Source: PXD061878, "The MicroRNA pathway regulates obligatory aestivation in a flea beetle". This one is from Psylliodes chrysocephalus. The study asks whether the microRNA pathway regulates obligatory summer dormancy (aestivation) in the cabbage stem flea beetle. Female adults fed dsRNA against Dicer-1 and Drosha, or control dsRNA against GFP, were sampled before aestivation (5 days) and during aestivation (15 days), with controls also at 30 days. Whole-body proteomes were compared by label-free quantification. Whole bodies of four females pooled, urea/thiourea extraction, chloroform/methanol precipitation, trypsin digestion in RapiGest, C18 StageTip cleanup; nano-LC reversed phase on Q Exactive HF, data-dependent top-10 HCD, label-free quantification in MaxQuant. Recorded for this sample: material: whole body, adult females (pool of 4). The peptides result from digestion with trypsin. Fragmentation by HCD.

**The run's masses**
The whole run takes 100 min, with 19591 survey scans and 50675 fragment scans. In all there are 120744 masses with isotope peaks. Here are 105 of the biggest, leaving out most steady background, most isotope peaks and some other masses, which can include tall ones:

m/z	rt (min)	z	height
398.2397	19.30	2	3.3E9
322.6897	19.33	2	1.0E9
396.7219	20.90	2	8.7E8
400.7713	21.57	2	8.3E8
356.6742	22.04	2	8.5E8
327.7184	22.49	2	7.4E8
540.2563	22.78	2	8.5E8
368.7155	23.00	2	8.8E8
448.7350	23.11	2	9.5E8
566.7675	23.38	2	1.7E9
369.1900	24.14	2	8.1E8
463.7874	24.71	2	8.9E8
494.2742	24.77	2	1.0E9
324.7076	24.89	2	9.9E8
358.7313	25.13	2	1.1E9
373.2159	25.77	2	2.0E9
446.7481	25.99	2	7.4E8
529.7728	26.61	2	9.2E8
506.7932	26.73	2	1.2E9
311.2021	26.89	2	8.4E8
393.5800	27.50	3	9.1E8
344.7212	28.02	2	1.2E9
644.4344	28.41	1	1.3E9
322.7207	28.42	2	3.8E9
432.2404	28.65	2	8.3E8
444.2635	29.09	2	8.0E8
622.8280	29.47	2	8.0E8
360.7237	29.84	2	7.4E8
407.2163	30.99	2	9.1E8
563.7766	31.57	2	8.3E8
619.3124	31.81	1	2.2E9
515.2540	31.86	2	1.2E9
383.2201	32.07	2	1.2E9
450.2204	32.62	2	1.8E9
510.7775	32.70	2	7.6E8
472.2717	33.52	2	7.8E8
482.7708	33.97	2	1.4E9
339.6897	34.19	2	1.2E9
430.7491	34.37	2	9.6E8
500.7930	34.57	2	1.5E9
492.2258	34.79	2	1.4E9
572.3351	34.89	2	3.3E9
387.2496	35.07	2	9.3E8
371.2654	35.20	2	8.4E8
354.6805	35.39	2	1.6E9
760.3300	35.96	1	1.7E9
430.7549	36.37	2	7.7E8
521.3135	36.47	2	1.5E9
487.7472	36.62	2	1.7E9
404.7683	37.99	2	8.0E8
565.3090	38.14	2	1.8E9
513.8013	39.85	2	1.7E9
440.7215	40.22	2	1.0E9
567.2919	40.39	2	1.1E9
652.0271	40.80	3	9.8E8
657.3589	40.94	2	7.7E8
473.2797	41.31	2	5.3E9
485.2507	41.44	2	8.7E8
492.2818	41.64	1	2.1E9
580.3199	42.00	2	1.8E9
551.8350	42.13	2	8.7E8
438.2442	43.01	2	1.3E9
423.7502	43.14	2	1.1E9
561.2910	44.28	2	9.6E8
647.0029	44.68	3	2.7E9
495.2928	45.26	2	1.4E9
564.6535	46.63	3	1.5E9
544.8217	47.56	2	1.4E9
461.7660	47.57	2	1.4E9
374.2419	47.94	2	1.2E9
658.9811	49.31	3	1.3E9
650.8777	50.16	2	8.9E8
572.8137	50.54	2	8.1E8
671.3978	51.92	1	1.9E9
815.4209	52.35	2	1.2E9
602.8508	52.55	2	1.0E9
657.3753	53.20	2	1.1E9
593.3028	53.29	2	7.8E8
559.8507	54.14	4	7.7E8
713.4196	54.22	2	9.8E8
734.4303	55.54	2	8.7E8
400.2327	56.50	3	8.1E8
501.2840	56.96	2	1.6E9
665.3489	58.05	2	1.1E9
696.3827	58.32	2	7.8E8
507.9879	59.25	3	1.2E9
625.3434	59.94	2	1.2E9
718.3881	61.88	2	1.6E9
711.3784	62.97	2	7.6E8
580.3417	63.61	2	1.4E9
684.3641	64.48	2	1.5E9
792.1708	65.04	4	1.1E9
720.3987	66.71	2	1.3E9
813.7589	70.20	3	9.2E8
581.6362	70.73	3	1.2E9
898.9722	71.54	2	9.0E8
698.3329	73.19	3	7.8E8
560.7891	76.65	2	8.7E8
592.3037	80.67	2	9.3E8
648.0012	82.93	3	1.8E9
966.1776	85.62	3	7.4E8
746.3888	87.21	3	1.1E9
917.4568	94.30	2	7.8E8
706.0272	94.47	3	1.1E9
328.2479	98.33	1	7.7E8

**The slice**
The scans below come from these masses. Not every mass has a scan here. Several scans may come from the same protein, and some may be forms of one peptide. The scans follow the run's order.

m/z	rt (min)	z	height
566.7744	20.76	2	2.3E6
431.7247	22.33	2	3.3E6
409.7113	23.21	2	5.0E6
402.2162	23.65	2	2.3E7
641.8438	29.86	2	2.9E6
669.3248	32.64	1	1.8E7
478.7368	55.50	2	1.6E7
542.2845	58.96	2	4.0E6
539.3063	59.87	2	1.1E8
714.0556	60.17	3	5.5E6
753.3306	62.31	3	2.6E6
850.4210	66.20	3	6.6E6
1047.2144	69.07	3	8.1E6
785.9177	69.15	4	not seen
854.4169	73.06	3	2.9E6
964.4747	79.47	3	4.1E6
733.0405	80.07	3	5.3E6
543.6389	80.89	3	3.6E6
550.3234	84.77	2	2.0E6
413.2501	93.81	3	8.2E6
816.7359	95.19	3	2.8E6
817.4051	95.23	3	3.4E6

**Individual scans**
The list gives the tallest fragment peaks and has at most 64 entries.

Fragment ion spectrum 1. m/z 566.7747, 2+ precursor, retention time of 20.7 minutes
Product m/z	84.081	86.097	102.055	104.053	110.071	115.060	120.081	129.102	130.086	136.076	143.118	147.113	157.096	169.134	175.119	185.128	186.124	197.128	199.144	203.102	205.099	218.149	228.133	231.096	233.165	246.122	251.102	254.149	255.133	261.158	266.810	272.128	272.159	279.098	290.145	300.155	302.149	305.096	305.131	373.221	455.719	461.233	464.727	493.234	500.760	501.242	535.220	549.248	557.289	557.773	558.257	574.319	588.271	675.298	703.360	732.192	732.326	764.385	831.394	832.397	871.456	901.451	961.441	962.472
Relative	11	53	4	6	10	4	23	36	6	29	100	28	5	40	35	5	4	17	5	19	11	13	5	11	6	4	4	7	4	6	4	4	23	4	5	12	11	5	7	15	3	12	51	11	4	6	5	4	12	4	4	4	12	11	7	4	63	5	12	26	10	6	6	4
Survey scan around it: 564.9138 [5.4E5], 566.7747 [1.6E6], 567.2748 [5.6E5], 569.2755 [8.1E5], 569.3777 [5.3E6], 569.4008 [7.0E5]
Call: FGPVGSSGGPDR (0.99)
From: U1-type domain-containing protein (PSYICH_LOCUS7393, A0A9P0G8Z1)
Annotation:
120.081 → Imm-F
175.119 → y1+
205.099 → b2+
254.149 → int. GPV
290.145 → y2+
302.149 → b3+
455.719 → y10-H2O++
464.727 → y10++
493.234 → y11++
501.242 → y5+
557.773 → prec-H2O++
558.257 → prec-NH3++
588.271 → y6+
675.298 → y7+
732.326 → y8+
831.394 → y9+

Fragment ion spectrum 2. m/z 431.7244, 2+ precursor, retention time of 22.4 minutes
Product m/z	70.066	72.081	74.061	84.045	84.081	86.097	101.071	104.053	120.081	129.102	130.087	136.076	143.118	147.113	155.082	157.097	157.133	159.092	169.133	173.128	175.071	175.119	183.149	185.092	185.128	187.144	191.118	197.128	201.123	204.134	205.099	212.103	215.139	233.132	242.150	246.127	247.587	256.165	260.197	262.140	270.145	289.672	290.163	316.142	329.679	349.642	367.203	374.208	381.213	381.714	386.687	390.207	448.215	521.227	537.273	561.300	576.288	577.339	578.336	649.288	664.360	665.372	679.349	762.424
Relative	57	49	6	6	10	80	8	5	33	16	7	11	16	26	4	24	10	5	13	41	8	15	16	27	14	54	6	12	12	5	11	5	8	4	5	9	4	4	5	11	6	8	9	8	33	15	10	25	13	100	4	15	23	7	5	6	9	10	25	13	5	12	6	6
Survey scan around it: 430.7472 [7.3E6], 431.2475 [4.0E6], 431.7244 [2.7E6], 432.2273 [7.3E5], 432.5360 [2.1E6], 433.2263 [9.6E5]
Call: FGPIGSER (0.95)
From: U1-type domain-containing protein (PSYICH_LOCUS7393, A0A9P0G8Z1)
Annotation:
70.066 → Imm-P
84.045 → Imm-E-H2O
86.097 → Imm-L/I
120.081 → Imm-F
175.119 → y1+
205.099 → b2+
329.679 → y6++
448.215 → y4+
561.300 → y5+

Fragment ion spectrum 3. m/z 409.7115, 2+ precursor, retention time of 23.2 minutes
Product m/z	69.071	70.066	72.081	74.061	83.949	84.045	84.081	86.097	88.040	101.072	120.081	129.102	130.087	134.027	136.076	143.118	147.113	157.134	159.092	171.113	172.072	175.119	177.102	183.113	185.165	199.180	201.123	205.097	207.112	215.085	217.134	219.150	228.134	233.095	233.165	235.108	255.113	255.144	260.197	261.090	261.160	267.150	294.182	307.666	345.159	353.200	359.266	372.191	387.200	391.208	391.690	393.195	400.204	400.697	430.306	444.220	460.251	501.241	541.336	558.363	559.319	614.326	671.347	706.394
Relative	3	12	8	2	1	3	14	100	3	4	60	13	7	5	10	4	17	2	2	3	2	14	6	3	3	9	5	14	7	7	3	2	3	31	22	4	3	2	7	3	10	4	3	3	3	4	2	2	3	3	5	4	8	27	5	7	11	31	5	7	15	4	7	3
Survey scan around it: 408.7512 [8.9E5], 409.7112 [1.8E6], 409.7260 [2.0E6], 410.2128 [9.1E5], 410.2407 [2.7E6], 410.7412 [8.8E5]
Call: FGIGGPDR (0.90)
From: U1-type domain-containing protein (PSYICH_LOCUS7393, A0A9P0G8Z1)
Annotation:
70.066 → Imm-P
86.097 → Imm-L/I
88.040 → Imm-D
120.081 → Imm-F
143.118 → int. GI-CO
171.113 → int. GI
175.119 → y1+
177.102 → a2+
205.097 → b2+
228.134 → int. GIG
307.666 → y6++
387.200 → y3+
444.220 → y4+
501.241 → y5+
614.326 → y6+
671.347 → y7+

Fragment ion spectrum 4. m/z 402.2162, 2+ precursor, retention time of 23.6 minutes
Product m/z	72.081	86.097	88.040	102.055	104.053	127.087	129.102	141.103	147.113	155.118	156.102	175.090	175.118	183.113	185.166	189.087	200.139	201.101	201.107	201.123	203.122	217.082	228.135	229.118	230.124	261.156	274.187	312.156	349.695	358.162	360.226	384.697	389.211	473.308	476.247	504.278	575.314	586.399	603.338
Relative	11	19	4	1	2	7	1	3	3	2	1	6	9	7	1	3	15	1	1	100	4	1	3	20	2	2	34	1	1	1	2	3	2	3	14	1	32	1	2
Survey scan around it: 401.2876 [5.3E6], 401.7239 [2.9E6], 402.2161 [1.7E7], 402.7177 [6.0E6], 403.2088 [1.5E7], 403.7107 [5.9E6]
Call: EVVSDVR (0.80)
From: Uncharacterized protein (PSYICH_LOCUS12394, A0A9P0D551), if the peptide is right
Annotation:
72.081 → Imm-V
88.040 → Imm-D
102.055 → a1+
175.118 → y1+
201.123 → a2+
229.118 → b2+
230.124 → b2+ 13C
274.187 → y2+
389.211 → y3+
476.247 → y4+
575.314 → y5+

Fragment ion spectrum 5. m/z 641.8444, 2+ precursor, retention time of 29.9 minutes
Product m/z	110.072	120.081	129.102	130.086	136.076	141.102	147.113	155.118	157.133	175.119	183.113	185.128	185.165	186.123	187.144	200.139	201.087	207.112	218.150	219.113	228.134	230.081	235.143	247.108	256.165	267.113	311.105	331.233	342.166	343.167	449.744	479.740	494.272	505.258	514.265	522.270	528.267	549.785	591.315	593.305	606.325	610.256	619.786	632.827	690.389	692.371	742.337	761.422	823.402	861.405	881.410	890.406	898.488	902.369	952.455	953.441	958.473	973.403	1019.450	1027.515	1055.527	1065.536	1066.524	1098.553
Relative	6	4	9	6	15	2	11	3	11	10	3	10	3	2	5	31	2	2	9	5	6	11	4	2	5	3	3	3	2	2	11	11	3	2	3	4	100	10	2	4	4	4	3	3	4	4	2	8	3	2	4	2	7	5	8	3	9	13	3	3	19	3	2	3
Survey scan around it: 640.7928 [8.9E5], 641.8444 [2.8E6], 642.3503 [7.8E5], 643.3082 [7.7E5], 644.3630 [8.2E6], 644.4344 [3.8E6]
Call: ALAEHAVMELAK (0.99)
From: Fatty acyl-CoA reductase (PSYICH_LOCUS14214, A0A9P0D501)
Annotation:
110.072 → Imm-H
129.102 → y1-H2O+
130.086 → y1-NH3+
147.113 → y1+
157.133 → a2+
185.128 → b2+
200.139 → y2-H2O+
218.150 → y2+
256.165 → b3+
331.233 → y3+
449.744 → y8++
494.272 → a5+
505.258 → y9-H2O++
514.265 → y9++
522.270 → b5+
549.785 → y10++
591.315 → y5+
593.305 → b6+
606.325 → y11++
690.389 → y6+
692.371 → b7+
761.422 → y7+
823.402 → b8+
898.488 → y8+
952.455 → b9+
1027.515 → y9+
1065.536 → b10+
1098.553 → y10+

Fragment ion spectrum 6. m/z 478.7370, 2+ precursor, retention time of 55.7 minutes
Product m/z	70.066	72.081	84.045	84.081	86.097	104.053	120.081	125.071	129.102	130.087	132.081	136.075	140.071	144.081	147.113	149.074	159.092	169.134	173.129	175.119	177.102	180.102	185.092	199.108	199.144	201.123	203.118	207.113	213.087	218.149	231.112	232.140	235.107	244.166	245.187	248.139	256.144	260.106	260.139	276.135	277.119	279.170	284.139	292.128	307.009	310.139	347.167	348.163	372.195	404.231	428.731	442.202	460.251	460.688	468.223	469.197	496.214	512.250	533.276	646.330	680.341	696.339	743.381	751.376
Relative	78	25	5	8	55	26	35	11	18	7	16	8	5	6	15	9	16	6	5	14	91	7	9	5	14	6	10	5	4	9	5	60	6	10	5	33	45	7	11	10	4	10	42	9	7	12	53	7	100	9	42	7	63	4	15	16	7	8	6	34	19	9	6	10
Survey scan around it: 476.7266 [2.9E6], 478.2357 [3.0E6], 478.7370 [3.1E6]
Call: M[+15.9949]KFEWAK at M+1 (0.75)
From: Small ribosomal subunit protein mS38 (PSYICH_LOCUS258, A0A9P0G7P7), if the peptide is right
Annotation:
84.045 → Imm-E-H2O
84.081 → Imm-K-NH3
104.053 → Imm-M
120.081 → Imm-F
129.102 → y1-H2O+
130.087 → y1-NH3+
147.113 → y1+
159.092 → Imm-W
201.123 → y2-NH3+
218.149 → y2+
248.139 → a2+
276.135 → b2+
404.231 → y3+
533.276 → y4+
680.341 → y5+

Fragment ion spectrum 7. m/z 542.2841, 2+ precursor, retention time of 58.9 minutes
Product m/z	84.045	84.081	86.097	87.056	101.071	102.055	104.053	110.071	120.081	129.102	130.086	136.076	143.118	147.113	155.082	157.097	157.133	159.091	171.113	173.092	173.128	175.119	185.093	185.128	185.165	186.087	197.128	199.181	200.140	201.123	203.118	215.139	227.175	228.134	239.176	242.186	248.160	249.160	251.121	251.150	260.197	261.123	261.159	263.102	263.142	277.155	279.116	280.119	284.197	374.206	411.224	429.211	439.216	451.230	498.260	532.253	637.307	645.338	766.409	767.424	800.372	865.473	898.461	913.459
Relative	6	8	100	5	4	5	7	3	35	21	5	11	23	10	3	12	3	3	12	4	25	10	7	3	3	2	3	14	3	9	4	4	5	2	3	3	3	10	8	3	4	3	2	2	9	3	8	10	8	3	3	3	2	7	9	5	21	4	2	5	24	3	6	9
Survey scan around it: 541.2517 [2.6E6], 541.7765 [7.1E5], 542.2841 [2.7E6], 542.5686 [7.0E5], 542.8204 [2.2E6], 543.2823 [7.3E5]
Call: GIIYWFER (0.99)
From: Motile sperm domain-containing protein 2 (PSYICH_LOCUS6164, A0A9P0CT26)
Annotation:
84.045 → Imm-E-H2O
86.097 → Imm-L/I
102.055 → Imm-E
120.081 → Imm-F
136.076 → Imm-Y
143.118 → a2+
159.091 → Imm-W
171.113 → b2+
175.119 → y1+
199.181 → int. II-CO
227.175 → int. II
249.160 → int. IY-CO
277.155 → int. IY
284.197 → b3+
451.230 → y3+
637.307 → y4+
800.372 → y5+
913.459 → y6+

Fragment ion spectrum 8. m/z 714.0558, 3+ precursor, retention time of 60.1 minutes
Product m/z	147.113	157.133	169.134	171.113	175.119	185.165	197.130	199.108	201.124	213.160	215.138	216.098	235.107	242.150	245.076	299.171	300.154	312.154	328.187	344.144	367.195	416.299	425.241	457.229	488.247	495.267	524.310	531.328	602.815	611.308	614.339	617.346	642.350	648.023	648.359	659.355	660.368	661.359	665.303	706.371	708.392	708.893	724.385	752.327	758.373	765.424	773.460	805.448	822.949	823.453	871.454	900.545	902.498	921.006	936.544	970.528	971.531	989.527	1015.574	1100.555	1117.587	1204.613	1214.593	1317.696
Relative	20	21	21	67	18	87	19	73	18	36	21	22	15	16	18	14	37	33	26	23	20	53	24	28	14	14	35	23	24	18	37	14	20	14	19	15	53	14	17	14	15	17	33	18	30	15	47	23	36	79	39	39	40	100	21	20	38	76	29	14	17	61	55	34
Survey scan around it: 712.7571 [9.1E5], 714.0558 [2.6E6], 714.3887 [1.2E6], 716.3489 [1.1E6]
Call: TPTPVDIVISQSEIEDLRK (0.99)
From: Motile sperm domain-containing protein 2 (PSYICH_LOCUS6164, A0A9P0CT26)
Annotation:
147.113 → y1+
169.134 → int. PV-CO
171.113 → a2+
197.130 → int. PV
199.108 → b2+
201.124 → int. IS
216.098 → int. SQ
245.076 → int. ED
300.154 → b3+
312.154 → int. PVD
416.299 → y3+
425.241 → int. PVDI
495.267 → y8++
524.310 → int. PVDIV
531.328 → y4+
602.815 → y10++
611.308 → b6+
614.339 → y16+++
642.350 → y5-H2O+
648.023 → y17+++
648.359 → y17+++ 13C
659.355 → y11++
660.368 → y5+
706.371 → b7-H2O+
708.392 → prec-NH3+++
708.893 → y12++
724.385 → b7+
765.424 → y13++
773.460 → y6+
805.448 → b8-H2O+
822.949 → y14++
823.453 → b8+
902.498 → y7+
921.006 → y16++
936.544 → b9+
971.531 → y17++
989.527 → y8+
1100.555 → y9-NH3+
1117.587 → y9+
1204.613 → y10+
1317.696 → y11+
Probably co-isolated: LVDEVIYEVYGK [z=2] - b2+ 213.160, b3+ 328.187, y3+ 367.195, b4+ 457.229, y6+ 758.373, y7+ 871.454, y8+ 970.528, y10+ 1214.593

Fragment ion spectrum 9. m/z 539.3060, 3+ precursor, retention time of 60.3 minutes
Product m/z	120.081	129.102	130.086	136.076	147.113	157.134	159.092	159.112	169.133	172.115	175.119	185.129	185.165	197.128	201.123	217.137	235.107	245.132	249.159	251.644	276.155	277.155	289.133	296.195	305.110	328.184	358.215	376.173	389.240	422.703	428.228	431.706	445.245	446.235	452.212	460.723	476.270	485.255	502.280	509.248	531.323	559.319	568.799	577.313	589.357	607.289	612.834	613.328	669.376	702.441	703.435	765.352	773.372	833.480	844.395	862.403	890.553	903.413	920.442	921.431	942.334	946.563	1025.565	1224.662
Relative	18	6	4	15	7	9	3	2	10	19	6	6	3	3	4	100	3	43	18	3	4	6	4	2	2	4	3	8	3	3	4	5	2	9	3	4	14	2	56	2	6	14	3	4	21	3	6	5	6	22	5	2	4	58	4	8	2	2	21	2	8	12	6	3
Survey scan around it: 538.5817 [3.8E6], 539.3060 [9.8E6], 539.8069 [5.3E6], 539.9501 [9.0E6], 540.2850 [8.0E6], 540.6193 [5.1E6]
Call: IYIAQSFLRPFMK at M+2 (0.70)
From: Fatty acyl-CoA reductase (PSYICH_LOCUS14214, A0A9P0D501), if the peptide is right
Annotation:
120.081 → Imm-F
129.102 → y1-H2O+
130.086 → y1-NH3+
136.076 → Imm-Y
147.113 → y1+
249.159 → a2+
277.155 → b2+
568.799 → y9-NH3++
577.313 → y9++
612.834 → y10++
669.376 → y11++
1025.565 → y8+
1224.662 → y10+

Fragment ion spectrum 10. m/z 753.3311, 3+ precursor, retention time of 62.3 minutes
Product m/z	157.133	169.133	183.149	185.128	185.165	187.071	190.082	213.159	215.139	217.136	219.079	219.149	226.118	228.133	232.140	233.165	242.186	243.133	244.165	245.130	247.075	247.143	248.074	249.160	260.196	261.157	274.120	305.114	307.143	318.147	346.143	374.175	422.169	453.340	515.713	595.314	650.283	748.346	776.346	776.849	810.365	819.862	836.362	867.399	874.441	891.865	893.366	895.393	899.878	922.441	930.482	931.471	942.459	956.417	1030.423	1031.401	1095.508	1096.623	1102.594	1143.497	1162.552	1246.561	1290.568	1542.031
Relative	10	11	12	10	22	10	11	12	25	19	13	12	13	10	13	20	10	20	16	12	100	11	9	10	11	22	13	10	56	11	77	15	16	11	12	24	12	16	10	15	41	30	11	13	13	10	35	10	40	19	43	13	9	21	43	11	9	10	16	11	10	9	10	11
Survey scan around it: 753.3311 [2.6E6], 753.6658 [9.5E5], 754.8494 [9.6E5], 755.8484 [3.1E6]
Call: MDVLC[+57.0215]SGGFFIHGADIDDC[+57.0215]K at M+1 (0.99)
From: Motile sperm domain-containing protein 2 (PSYICH_LOCUS6164, A0A9P0CT26)
Annotation:
185.165 → int. VL-CO
187.071 → int. AD
213.159 → int. VL
219.079 → a2+
233.165 → int. FI-CO
247.075 → b2+
261.157 → int. FI
274.120 → int. LC[+57.0215]
307.143 → y2+
318.147 → a3+
346.143 → b3+
422.169 → y3+
515.713 → y9++
650.283 → y5+
776.346 → y14++
776.849 → y14++ 13C
819.862 → y15++
893.366 → y8+
899.878 → y16++
956.417 → y17++
1030.423 → y9+
1143.497 → y10+
1290.568 → y11+

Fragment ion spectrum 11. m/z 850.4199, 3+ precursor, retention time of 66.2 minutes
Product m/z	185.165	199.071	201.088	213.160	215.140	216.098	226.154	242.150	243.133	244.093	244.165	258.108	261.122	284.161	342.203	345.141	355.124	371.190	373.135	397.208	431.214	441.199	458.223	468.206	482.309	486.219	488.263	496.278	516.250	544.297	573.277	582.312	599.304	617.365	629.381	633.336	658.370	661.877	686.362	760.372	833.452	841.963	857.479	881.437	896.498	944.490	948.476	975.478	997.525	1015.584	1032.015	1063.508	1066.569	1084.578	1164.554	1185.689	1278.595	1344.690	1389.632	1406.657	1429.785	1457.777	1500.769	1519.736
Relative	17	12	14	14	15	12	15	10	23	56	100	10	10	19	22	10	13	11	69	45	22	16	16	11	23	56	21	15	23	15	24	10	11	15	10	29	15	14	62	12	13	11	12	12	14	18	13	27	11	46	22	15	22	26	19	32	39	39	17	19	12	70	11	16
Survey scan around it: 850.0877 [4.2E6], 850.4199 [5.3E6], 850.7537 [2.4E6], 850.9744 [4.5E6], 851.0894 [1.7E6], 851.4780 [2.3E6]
Call: DGAELISTLELQNTDDSIHVSYK at M+1 (0.99)
From: Motile sperm domain-containing protein 2 (PSYICH_LOCUS6164, A0A9P0CT26)
Annotation:
216.098 → a3+
244.093 → b3+
258.108 → int. GAE
345.141 → a4+
355.124 → b4-H2O+
371.190 → int. ELQ
373.135 → b4+
397.208 → y3+
431.214 → int. STLE
458.223 → a5+
468.206 → b5-H2O+
486.219 → b5+
496.278 → y4+
599.304 → b6+
633.336 → y5+
760.372 → y13++
833.452 → y7+
881.437 → y15++
948.476 → y8+
975.478 → y17++
1032.015 → y18++
1063.508 → y9+
1164.554 → y10+
1278.595 → y11+
1389.632 → y12-NH3+
1406.657 → y12+
1519.736 → y13+

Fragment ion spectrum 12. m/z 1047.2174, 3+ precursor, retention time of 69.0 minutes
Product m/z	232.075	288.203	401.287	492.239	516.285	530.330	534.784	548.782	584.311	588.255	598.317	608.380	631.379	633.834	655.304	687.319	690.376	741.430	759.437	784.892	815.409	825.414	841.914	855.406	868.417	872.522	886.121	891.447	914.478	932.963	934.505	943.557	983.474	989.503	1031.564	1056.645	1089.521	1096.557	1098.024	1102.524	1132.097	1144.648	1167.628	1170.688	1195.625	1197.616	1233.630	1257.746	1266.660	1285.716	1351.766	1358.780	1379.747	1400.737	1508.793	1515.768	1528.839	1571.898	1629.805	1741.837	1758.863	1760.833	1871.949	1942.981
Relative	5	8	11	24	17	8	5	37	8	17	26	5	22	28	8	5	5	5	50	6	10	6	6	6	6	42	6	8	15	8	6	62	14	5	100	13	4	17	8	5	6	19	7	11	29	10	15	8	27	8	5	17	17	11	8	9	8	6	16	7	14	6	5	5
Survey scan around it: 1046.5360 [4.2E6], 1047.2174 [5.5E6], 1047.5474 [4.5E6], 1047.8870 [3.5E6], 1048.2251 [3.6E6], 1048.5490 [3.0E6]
Call: VKPSTGC[+57.0215]LAPGESANVNVTLLPGFQLGGLSR (0.90)
From: Motile sperm domain-containing protein 2 (PSYICH_LOCUS6164, A0A9P0CT26)
Annotation:
516.285 → y10++
534.784 → b11++
784.892 → b16++
841.914 → b17++
891.447 → b18++
914.478 → b9+
932.963 → b19-H2O++
934.505 → y9+
989.503 → b20-H2O++
1031.564 → y10+
1132.097 → b23++
1144.648 → y11+
1358.780 → y13+
1571.898 → y15+

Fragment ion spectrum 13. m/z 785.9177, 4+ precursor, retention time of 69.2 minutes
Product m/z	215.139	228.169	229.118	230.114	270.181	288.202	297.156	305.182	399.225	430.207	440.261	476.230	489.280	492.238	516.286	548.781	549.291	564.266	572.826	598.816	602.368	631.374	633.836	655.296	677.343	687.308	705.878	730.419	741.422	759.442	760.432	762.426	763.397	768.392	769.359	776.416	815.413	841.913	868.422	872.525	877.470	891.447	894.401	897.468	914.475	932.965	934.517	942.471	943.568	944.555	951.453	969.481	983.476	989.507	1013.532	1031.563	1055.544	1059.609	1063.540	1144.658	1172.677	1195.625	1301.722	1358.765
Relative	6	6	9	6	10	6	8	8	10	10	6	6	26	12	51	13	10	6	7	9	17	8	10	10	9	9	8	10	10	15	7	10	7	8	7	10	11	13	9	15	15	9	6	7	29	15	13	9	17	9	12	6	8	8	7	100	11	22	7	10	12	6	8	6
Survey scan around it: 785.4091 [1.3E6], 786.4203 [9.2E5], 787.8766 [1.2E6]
Call: VKPSTGC[+57.0215]LAPGESANVNVTLLPGFQLGGLSR at M+1 (0.70); VKPSTGC[+57.0215]LAPGESAN[+0.9840]VNVTLLPGFQLGGLSR (0.05); VKPSTGC[+57.0215]LAPGESANVN[+0.9840]VTLLPGFQLGGLSR (0.05)
From: Motile sperm domain-containing protein 2 (PSYICH_LOCUS6164, A0A9P0CT26)
Annotation, assuming the first:
215.139 → int. TL
228.169 → b2+
430.207 → int. PGFQ
489.280 → y5+
516.286 → y10++
572.826 → y11++
602.368 → y6+
730.419 → y7+
841.913 → b17++
891.447 → b18++
914.475 → b9+
932.965 → b19-H2O++
934.517 → y9+
989.507 → b20-H2O++
1031.563 → y10+
1144.658 → y11+
1358.765 → y13+

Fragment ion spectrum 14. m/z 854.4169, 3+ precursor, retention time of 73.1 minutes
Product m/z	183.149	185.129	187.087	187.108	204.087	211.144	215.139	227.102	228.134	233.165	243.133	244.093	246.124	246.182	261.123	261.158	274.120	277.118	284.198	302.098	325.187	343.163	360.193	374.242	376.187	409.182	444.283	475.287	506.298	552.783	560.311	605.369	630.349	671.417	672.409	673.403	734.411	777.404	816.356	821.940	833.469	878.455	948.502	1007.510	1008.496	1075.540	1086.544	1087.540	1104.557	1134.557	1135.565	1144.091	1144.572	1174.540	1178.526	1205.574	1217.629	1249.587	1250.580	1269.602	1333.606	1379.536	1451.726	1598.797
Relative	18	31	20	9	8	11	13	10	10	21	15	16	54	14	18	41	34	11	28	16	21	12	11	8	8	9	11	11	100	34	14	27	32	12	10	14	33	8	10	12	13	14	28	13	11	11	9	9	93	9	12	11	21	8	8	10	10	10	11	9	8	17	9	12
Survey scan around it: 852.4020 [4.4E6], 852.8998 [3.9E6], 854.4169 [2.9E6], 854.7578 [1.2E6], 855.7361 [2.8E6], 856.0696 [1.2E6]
Call: SWGGPNTYVFSFIPETFPEKEK at M+1 (0.65); SWGGPN[+0.9840]TYVFSFIPETFPEKEK (0.25)
The extra dalton could be deamidation or an isotope peak.
From: Motile sperm domain-containing protein 2 (PSYICH_LOCUS6164, A0A9P0CT26)
Annotation, assuming the first:
246.124 → a2+
274.120 → b2+
552.783 → y9++
630.349 → y5+
777.404 → y6+
878.455 → y7+
1007.510 → y8+
1086.544 → y9-H2O+
1087.540 → y9-NH3+
1104.557 → y9+
1134.557 → b20-NH3++
1135.565 → y20-NH3++
1178.526 → b11-H2O+
1217.629 → y10+
1451.726 → y12+
1598.797 → y13+

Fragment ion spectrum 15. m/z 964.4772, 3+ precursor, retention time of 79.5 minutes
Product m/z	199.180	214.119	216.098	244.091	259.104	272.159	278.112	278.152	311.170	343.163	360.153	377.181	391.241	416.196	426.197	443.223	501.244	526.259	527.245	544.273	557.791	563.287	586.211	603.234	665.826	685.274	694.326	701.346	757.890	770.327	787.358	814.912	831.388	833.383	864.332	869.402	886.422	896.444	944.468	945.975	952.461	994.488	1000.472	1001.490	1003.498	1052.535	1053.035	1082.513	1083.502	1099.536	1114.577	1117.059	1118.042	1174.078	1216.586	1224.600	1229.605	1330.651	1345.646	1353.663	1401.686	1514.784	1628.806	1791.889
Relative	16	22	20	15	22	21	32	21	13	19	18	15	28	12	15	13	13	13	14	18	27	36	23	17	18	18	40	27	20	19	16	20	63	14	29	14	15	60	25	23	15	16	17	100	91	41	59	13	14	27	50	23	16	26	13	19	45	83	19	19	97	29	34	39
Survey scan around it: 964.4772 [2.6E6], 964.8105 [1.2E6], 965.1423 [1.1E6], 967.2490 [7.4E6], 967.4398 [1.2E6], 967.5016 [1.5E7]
Call: ALSGNTNEVNVYNLATDIGLHMGDIMK at M+1 (0.99)
From: Fatty acyl-CoA reductase (PSYICH_LOCUS14214, A0A9P0D501)
Annotation:
214.119 → int. VN
216.098 → int. NT
244.091 → int. NE
259.104 → int. SGN
272.159 → b3+
278.112 → int. YN
278.152 → y2+
311.170 → b4-H2O+
343.163 → int. NEV
360.153 → int. SGNT
377.181 → int. NVY
391.241 → y3+
416.196 → y7++
426.197 → b5-NH3+
443.223 → b5+
501.244 → y9++
526.259 → b6-H2O+
527.245 → b6-NH3+
544.273 → b6+
557.791 → y10++
563.287 → y5+
665.826 → y12++
694.326 → y6+
701.346 → y13++
757.890 → y14++
770.327 → b8-NH3+
787.358 → b8+
814.912 → y15++
831.388 → y7+
869.402 → b9-NH3+
886.422 → b9+
896.444 → y16++
944.468 → y8+
945.975 → y17++
994.488 → y18-NH3++
1000.472 → b10+
1001.490 → y9+
1052.535 → y19++
1053.035 → y19++ 13C
1082.513 → b11-NH3+
1099.536 → b11+
1114.577 → y10+
1117.059 → y20++
1174.078 → y21++
1224.600 → y22++
1229.605 → y11+
1330.651 → y12+
1353.663 → y25++
1401.686 → y13+
1514.784 → y14+
1628.806 → y15+
1791.889 → y16+

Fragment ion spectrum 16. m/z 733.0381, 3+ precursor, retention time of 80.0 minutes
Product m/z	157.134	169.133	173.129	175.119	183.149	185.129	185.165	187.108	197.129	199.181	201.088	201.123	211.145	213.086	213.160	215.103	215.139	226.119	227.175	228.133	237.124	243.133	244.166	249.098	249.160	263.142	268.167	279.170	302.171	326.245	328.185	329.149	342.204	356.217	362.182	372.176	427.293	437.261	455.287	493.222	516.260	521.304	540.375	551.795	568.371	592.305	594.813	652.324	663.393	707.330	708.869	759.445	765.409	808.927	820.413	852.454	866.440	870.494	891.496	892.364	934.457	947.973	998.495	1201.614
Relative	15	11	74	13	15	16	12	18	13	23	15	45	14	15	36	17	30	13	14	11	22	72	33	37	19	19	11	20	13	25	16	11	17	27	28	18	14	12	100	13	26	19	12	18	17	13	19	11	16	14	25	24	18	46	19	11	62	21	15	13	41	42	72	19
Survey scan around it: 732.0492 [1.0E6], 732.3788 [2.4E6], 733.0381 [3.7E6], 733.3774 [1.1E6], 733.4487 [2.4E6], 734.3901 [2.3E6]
Call: no peptide assigned

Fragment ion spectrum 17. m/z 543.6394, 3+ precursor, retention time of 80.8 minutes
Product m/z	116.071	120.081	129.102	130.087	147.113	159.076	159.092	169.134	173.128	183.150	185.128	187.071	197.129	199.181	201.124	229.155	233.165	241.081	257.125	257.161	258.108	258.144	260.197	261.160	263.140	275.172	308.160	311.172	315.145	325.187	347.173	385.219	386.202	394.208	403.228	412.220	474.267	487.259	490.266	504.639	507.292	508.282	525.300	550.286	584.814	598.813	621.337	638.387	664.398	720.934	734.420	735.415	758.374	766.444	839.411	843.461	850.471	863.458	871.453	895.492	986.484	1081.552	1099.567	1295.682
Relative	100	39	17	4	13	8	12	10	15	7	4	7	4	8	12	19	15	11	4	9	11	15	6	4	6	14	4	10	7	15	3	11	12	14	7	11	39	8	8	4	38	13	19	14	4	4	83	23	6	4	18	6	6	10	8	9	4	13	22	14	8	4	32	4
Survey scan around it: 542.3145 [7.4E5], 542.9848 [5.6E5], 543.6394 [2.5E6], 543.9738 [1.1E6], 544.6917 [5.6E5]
Call: NPISLLQEIFAQQK (0.99)
From: DRBM domain-containing protein (PSYICH_LOCUS931, A0A9P0CGV9)
Annotation:
120.081 → Imm-F
129.102 → y1-H2O+
130.087 → y1-NH3+
147.113 → y1+
173.128 → int. IS-CO
201.124 → int. IS
233.165 → int. IF-CO
257.125 → int. QQ
257.161 → y2-H2O+
258.108 → int. QE
258.144 → y2-NH3+
261.160 → int. IF
275.172 → y2+
308.160 → b3-NH3+
311.172 → y5++
325.187 → b3+
347.173 → int. FAQ
385.219 → y3-H2O+
386.202 → y3-NH3+
394.208 → b4-H2O+
403.228 → y3+
412.220 → b4+
474.267 → y4+
487.259 → y8-H2O++
507.292 → b5-H2O+
508.282 → b5-NH3+
525.300 → b5+
621.337 → y5+
638.387 → b6+
734.420 → y6+
766.444 → b7+
863.458 → y7+
895.492 → b8+

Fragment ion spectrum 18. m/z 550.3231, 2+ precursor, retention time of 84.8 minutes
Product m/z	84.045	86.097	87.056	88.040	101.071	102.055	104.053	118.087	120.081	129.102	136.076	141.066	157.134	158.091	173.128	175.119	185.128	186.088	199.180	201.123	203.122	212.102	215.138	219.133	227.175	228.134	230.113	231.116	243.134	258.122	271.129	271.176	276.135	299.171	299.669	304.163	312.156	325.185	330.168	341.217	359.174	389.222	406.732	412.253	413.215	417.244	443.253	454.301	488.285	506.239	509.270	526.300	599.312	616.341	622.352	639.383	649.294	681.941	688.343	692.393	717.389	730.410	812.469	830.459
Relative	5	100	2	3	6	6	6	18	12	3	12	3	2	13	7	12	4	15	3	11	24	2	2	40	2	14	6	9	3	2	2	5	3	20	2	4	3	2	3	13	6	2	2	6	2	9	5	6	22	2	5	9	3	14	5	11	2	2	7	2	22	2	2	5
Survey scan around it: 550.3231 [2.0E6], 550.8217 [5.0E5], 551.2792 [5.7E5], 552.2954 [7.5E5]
Call: NALINILETV (0.95)
From: Decaprenyl-diphosphate synthase subunit 2 (PSYICH_LOCUS6126, A0A9P0CU45)
Annotation:
84.045 → Imm-E-H2O
86.097 → Imm-L/I
87.056 → a1+
102.055 → Imm-E
118.087 → y1+
157.134 → int. AL-CO
158.091 → a2+
185.128 → int. AL
186.088 → b2+
199.180 → int. LI-CO
201.123 → y2-H2O+
215.138 → int. LE-CO
219.133 → y2+
227.175 → int. LI
228.134 → int. IN
243.134 → int. LE
271.176 → a3+
299.171 → b3+
330.168 → y3-H2O+
341.217 → int. LIN
412.253 → b4+
443.253 → y4-H2O+
454.301 → int. LINI
509.270 → b5-NH3+
526.300 → b5+
622.352 → b6-NH3+
639.383 → b6+

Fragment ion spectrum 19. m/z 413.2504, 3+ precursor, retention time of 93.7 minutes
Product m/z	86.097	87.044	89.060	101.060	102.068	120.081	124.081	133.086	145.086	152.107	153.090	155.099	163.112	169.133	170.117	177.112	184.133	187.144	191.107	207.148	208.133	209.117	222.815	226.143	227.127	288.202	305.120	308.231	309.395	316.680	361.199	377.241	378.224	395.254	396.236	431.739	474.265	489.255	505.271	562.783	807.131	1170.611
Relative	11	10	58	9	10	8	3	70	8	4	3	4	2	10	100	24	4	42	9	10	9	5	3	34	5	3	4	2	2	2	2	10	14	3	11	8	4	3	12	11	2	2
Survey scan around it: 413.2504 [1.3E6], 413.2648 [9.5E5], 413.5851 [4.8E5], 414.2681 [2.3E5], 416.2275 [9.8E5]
Call: no confident match

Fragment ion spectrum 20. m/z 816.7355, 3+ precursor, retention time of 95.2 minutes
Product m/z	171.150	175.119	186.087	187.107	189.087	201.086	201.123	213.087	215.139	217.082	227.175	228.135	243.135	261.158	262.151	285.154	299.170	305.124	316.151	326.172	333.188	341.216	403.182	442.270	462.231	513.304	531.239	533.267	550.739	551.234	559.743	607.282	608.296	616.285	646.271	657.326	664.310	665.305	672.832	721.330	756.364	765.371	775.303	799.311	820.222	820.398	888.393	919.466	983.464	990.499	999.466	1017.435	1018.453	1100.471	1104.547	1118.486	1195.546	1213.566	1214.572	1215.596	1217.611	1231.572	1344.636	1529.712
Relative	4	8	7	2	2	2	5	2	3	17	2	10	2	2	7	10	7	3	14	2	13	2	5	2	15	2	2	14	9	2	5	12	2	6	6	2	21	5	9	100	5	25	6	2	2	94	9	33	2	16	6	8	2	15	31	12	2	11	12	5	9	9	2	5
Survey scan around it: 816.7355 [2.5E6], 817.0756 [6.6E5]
Call: TDVSQDELETLINAVVGMAEASR (0.99)
From: U1-type domain-containing protein (PSYICH_LOCUS7393, A0A9P0G8Z1)
Annotation:
175.119 → y1+
186.087 → int. NA
187.107 → int. VS
189.087 → a2+
201.086 → int. AE
215.139 → int. TL
217.082 → b2+
227.175 → int. LI
228.135 → int. IN
243.135 → int. EL
262.151 → y2+
285.154 → int. NAV
299.170 → int. INA
316.151 → b3+
333.188 → y3+
341.216 → int. LIN
403.182 → b4+
462.231 → y4+
531.239 → b5+
533.267 → y5+
646.271 → b6+
664.310 → y6+
721.330 → y7+
775.303 → b7+
820.398 → y8+
888.393 → b8+
919.466 → y9+
990.499 → y10+
1017.435 → b9+
1100.471 → b10-H2O+
1104.547 → y11+
1118.486 → b10+
1213.566 → b11-H2O+
1214.572 → b11-H2O+ 13C
1231.572 → b11+

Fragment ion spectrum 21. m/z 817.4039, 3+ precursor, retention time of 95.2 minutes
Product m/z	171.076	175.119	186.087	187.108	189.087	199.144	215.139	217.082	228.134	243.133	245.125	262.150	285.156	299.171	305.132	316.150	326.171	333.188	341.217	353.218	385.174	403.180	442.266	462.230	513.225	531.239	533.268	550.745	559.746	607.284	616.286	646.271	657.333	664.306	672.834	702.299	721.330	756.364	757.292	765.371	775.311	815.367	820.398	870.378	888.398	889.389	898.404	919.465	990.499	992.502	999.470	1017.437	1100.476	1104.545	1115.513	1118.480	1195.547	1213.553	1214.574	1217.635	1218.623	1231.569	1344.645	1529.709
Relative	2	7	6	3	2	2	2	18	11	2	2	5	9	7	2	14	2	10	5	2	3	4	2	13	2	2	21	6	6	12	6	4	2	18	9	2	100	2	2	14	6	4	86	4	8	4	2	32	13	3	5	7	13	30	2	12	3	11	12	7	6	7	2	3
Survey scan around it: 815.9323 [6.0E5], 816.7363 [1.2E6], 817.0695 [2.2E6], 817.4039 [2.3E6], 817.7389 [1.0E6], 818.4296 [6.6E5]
Call: TDVSQDELETLINAVVGMAEASR at M+2 (0.99)
From: U1-type domain-containing protein (PSYICH_LOCUS7393, A0A9P0G8Z1)
Annotation:
175.119 → y1+
186.087 → int. NA
187.108 → int. VS
189.087 → a2+
199.144 → int. VV
215.139 → int. TL
217.082 → b2+
228.134 → int. IN
243.133 → int. EL
245.125 → y2-NH3+
262.150 → y2+
285.156 → int. NAV
299.171 → int. INA
316.150 → b3+
333.188 → y3+
341.217 → int. LIN
385.174 → b4-H2O+
403.180 → b4+
442.266 → int. TLIN
462.230 → y4+
513.225 → b5-H2O+
531.239 → b5+
533.268 → y5+
646.271 → b6+
664.306 → y6+
721.330 → y7+
757.292 → b7-H2O+
775.311 → b7+
820.398 → y8+
870.378 → b8-H2O+
888.398 → b8+
919.465 → y9+
990.499 → y10+
1017.437 → b9+
1100.476 → b10-H2O+
1104.545 → y11+
1118.480 → b10+
1213.553 → b11-H2O+
1217.635 → y12+
1231.569 → b11+
1344.645 → b12+

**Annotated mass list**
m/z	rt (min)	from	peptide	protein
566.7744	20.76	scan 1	FGPVGSSGGPDR	U1-type domain-containing protein (A0A9P0G8Z1)
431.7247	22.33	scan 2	FGPIGSER	U1-type domain-containing protein (A0A9P0G8Z1)
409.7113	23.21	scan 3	FGIGGPDR	U1-type domain-containing protein (A0A9P0G8Z1)
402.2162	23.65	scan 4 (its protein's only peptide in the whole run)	EVVSDVR (uncertain)	Uncharacterized protein (A0A9P0D551), if the peptide is right (rests on one peptide)
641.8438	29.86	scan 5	ALAEHAVMELAK	Fatty acyl-CoA reductase (A0A9P0D501)
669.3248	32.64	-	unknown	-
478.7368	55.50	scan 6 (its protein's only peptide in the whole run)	M[+15.9949]KFEWAK at M+1 (uncertain)	Small ribosomal subunit protein mS38 (A0A9P0G7P7), if the peptide is right (rests on one peptide)
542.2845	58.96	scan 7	GIIYWFER	Motile sperm domain-containing protein 2 (A0A9P0CT26)
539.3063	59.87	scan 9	IYIAQSFLRPFMK at M+2 (uncertain)	Fatty acyl-CoA reductase (A0A9P0D501), if the peptide is right
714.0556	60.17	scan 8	TPTPVDIVISQSEIEDLRK	Motile sperm domain-containing protein 2 (A0A9P0CT26)
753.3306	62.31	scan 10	MDVLC[+57.0215]SGGFFIHGADIDDC[+57.0215]K at M+1	Motile sperm domain-containing protein 2 (A0A9P0CT26)
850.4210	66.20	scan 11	DGAELISTLELQNTDDSIHVSYK at M+1	Motile sperm domain-containing protein 2 (A0A9P0CT26)
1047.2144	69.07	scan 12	VKPSTGC[+57.0215]LAPGESANVNVTLLPGFQLGGLSR	Motile sperm domain-containing protein 2 (A0A9P0CT26)
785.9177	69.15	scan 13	VKPSTGC[+57.0215]LAPGESANVNVTLLPGFQLGGLSR at M+1 (modification uncertain)	Motile sperm domain-containing protein 2 (A0A9P0CT26)
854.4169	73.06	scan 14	SWGGPNTYVFSFIPETFPEKEK at M+1 (uncertain)	Motile sperm domain-containing protein 2 (A0A9P0CT26)
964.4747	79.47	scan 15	ALSGNTNEVNVYNLATDIGLHMGDIMK at M+1	Fatty acyl-CoA reductase (A0A9P0D501)
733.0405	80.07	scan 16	unknown	-
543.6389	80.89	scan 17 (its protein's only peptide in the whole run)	NPISLLQEIFAQQK	DRBM domain-containing protein (A0A9P0CGV9) (rests on one peptide)
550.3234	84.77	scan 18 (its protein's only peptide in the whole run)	NALINILETV	Decaprenyl-diphosphate synthase subunit 2 (A0A9P0CU45) (rests on one peptide)
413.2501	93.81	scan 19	unknown	-
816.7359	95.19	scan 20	TDVSQDELETLINAVVGMAEASR	U1-type domain-containing protein (A0A9P0G8Z1)
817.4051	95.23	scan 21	TDVSQDELETLINAVVGMAEASR at M+2	U1-type domain-containing protein (A0A9P0G8Z1)

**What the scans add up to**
- Scans 1, 2, 3, 20 and 21: 4 peptides of U1-type domain-containing protein (PSYICH_LOCUS7393, A0A9P0G8Z1). These scans cover residues 1002-1024, 1482-1489, 1570-1581 and 1630-1637 of its 1768 residues.
- Scans 5 and 15: 2 peptides of Fatty acyl-CoA reductase (PSYICH_LOCUS14214, A0A9P0D501). These scans cover residues 216-227 and 301-327 of its 518 residues. Scan 9 may belong here too.
- Scans 7, 8, 10, 11, 12, 13 and 14: 6 peptides of Motile sperm domain-containing protein 2 (PSYICH_LOCUS6164, A0A9P0CT26). These scans cover residues 4-22, 91-110, 132-139, 234-255, 307-329 and 340-370 of its 502 residues.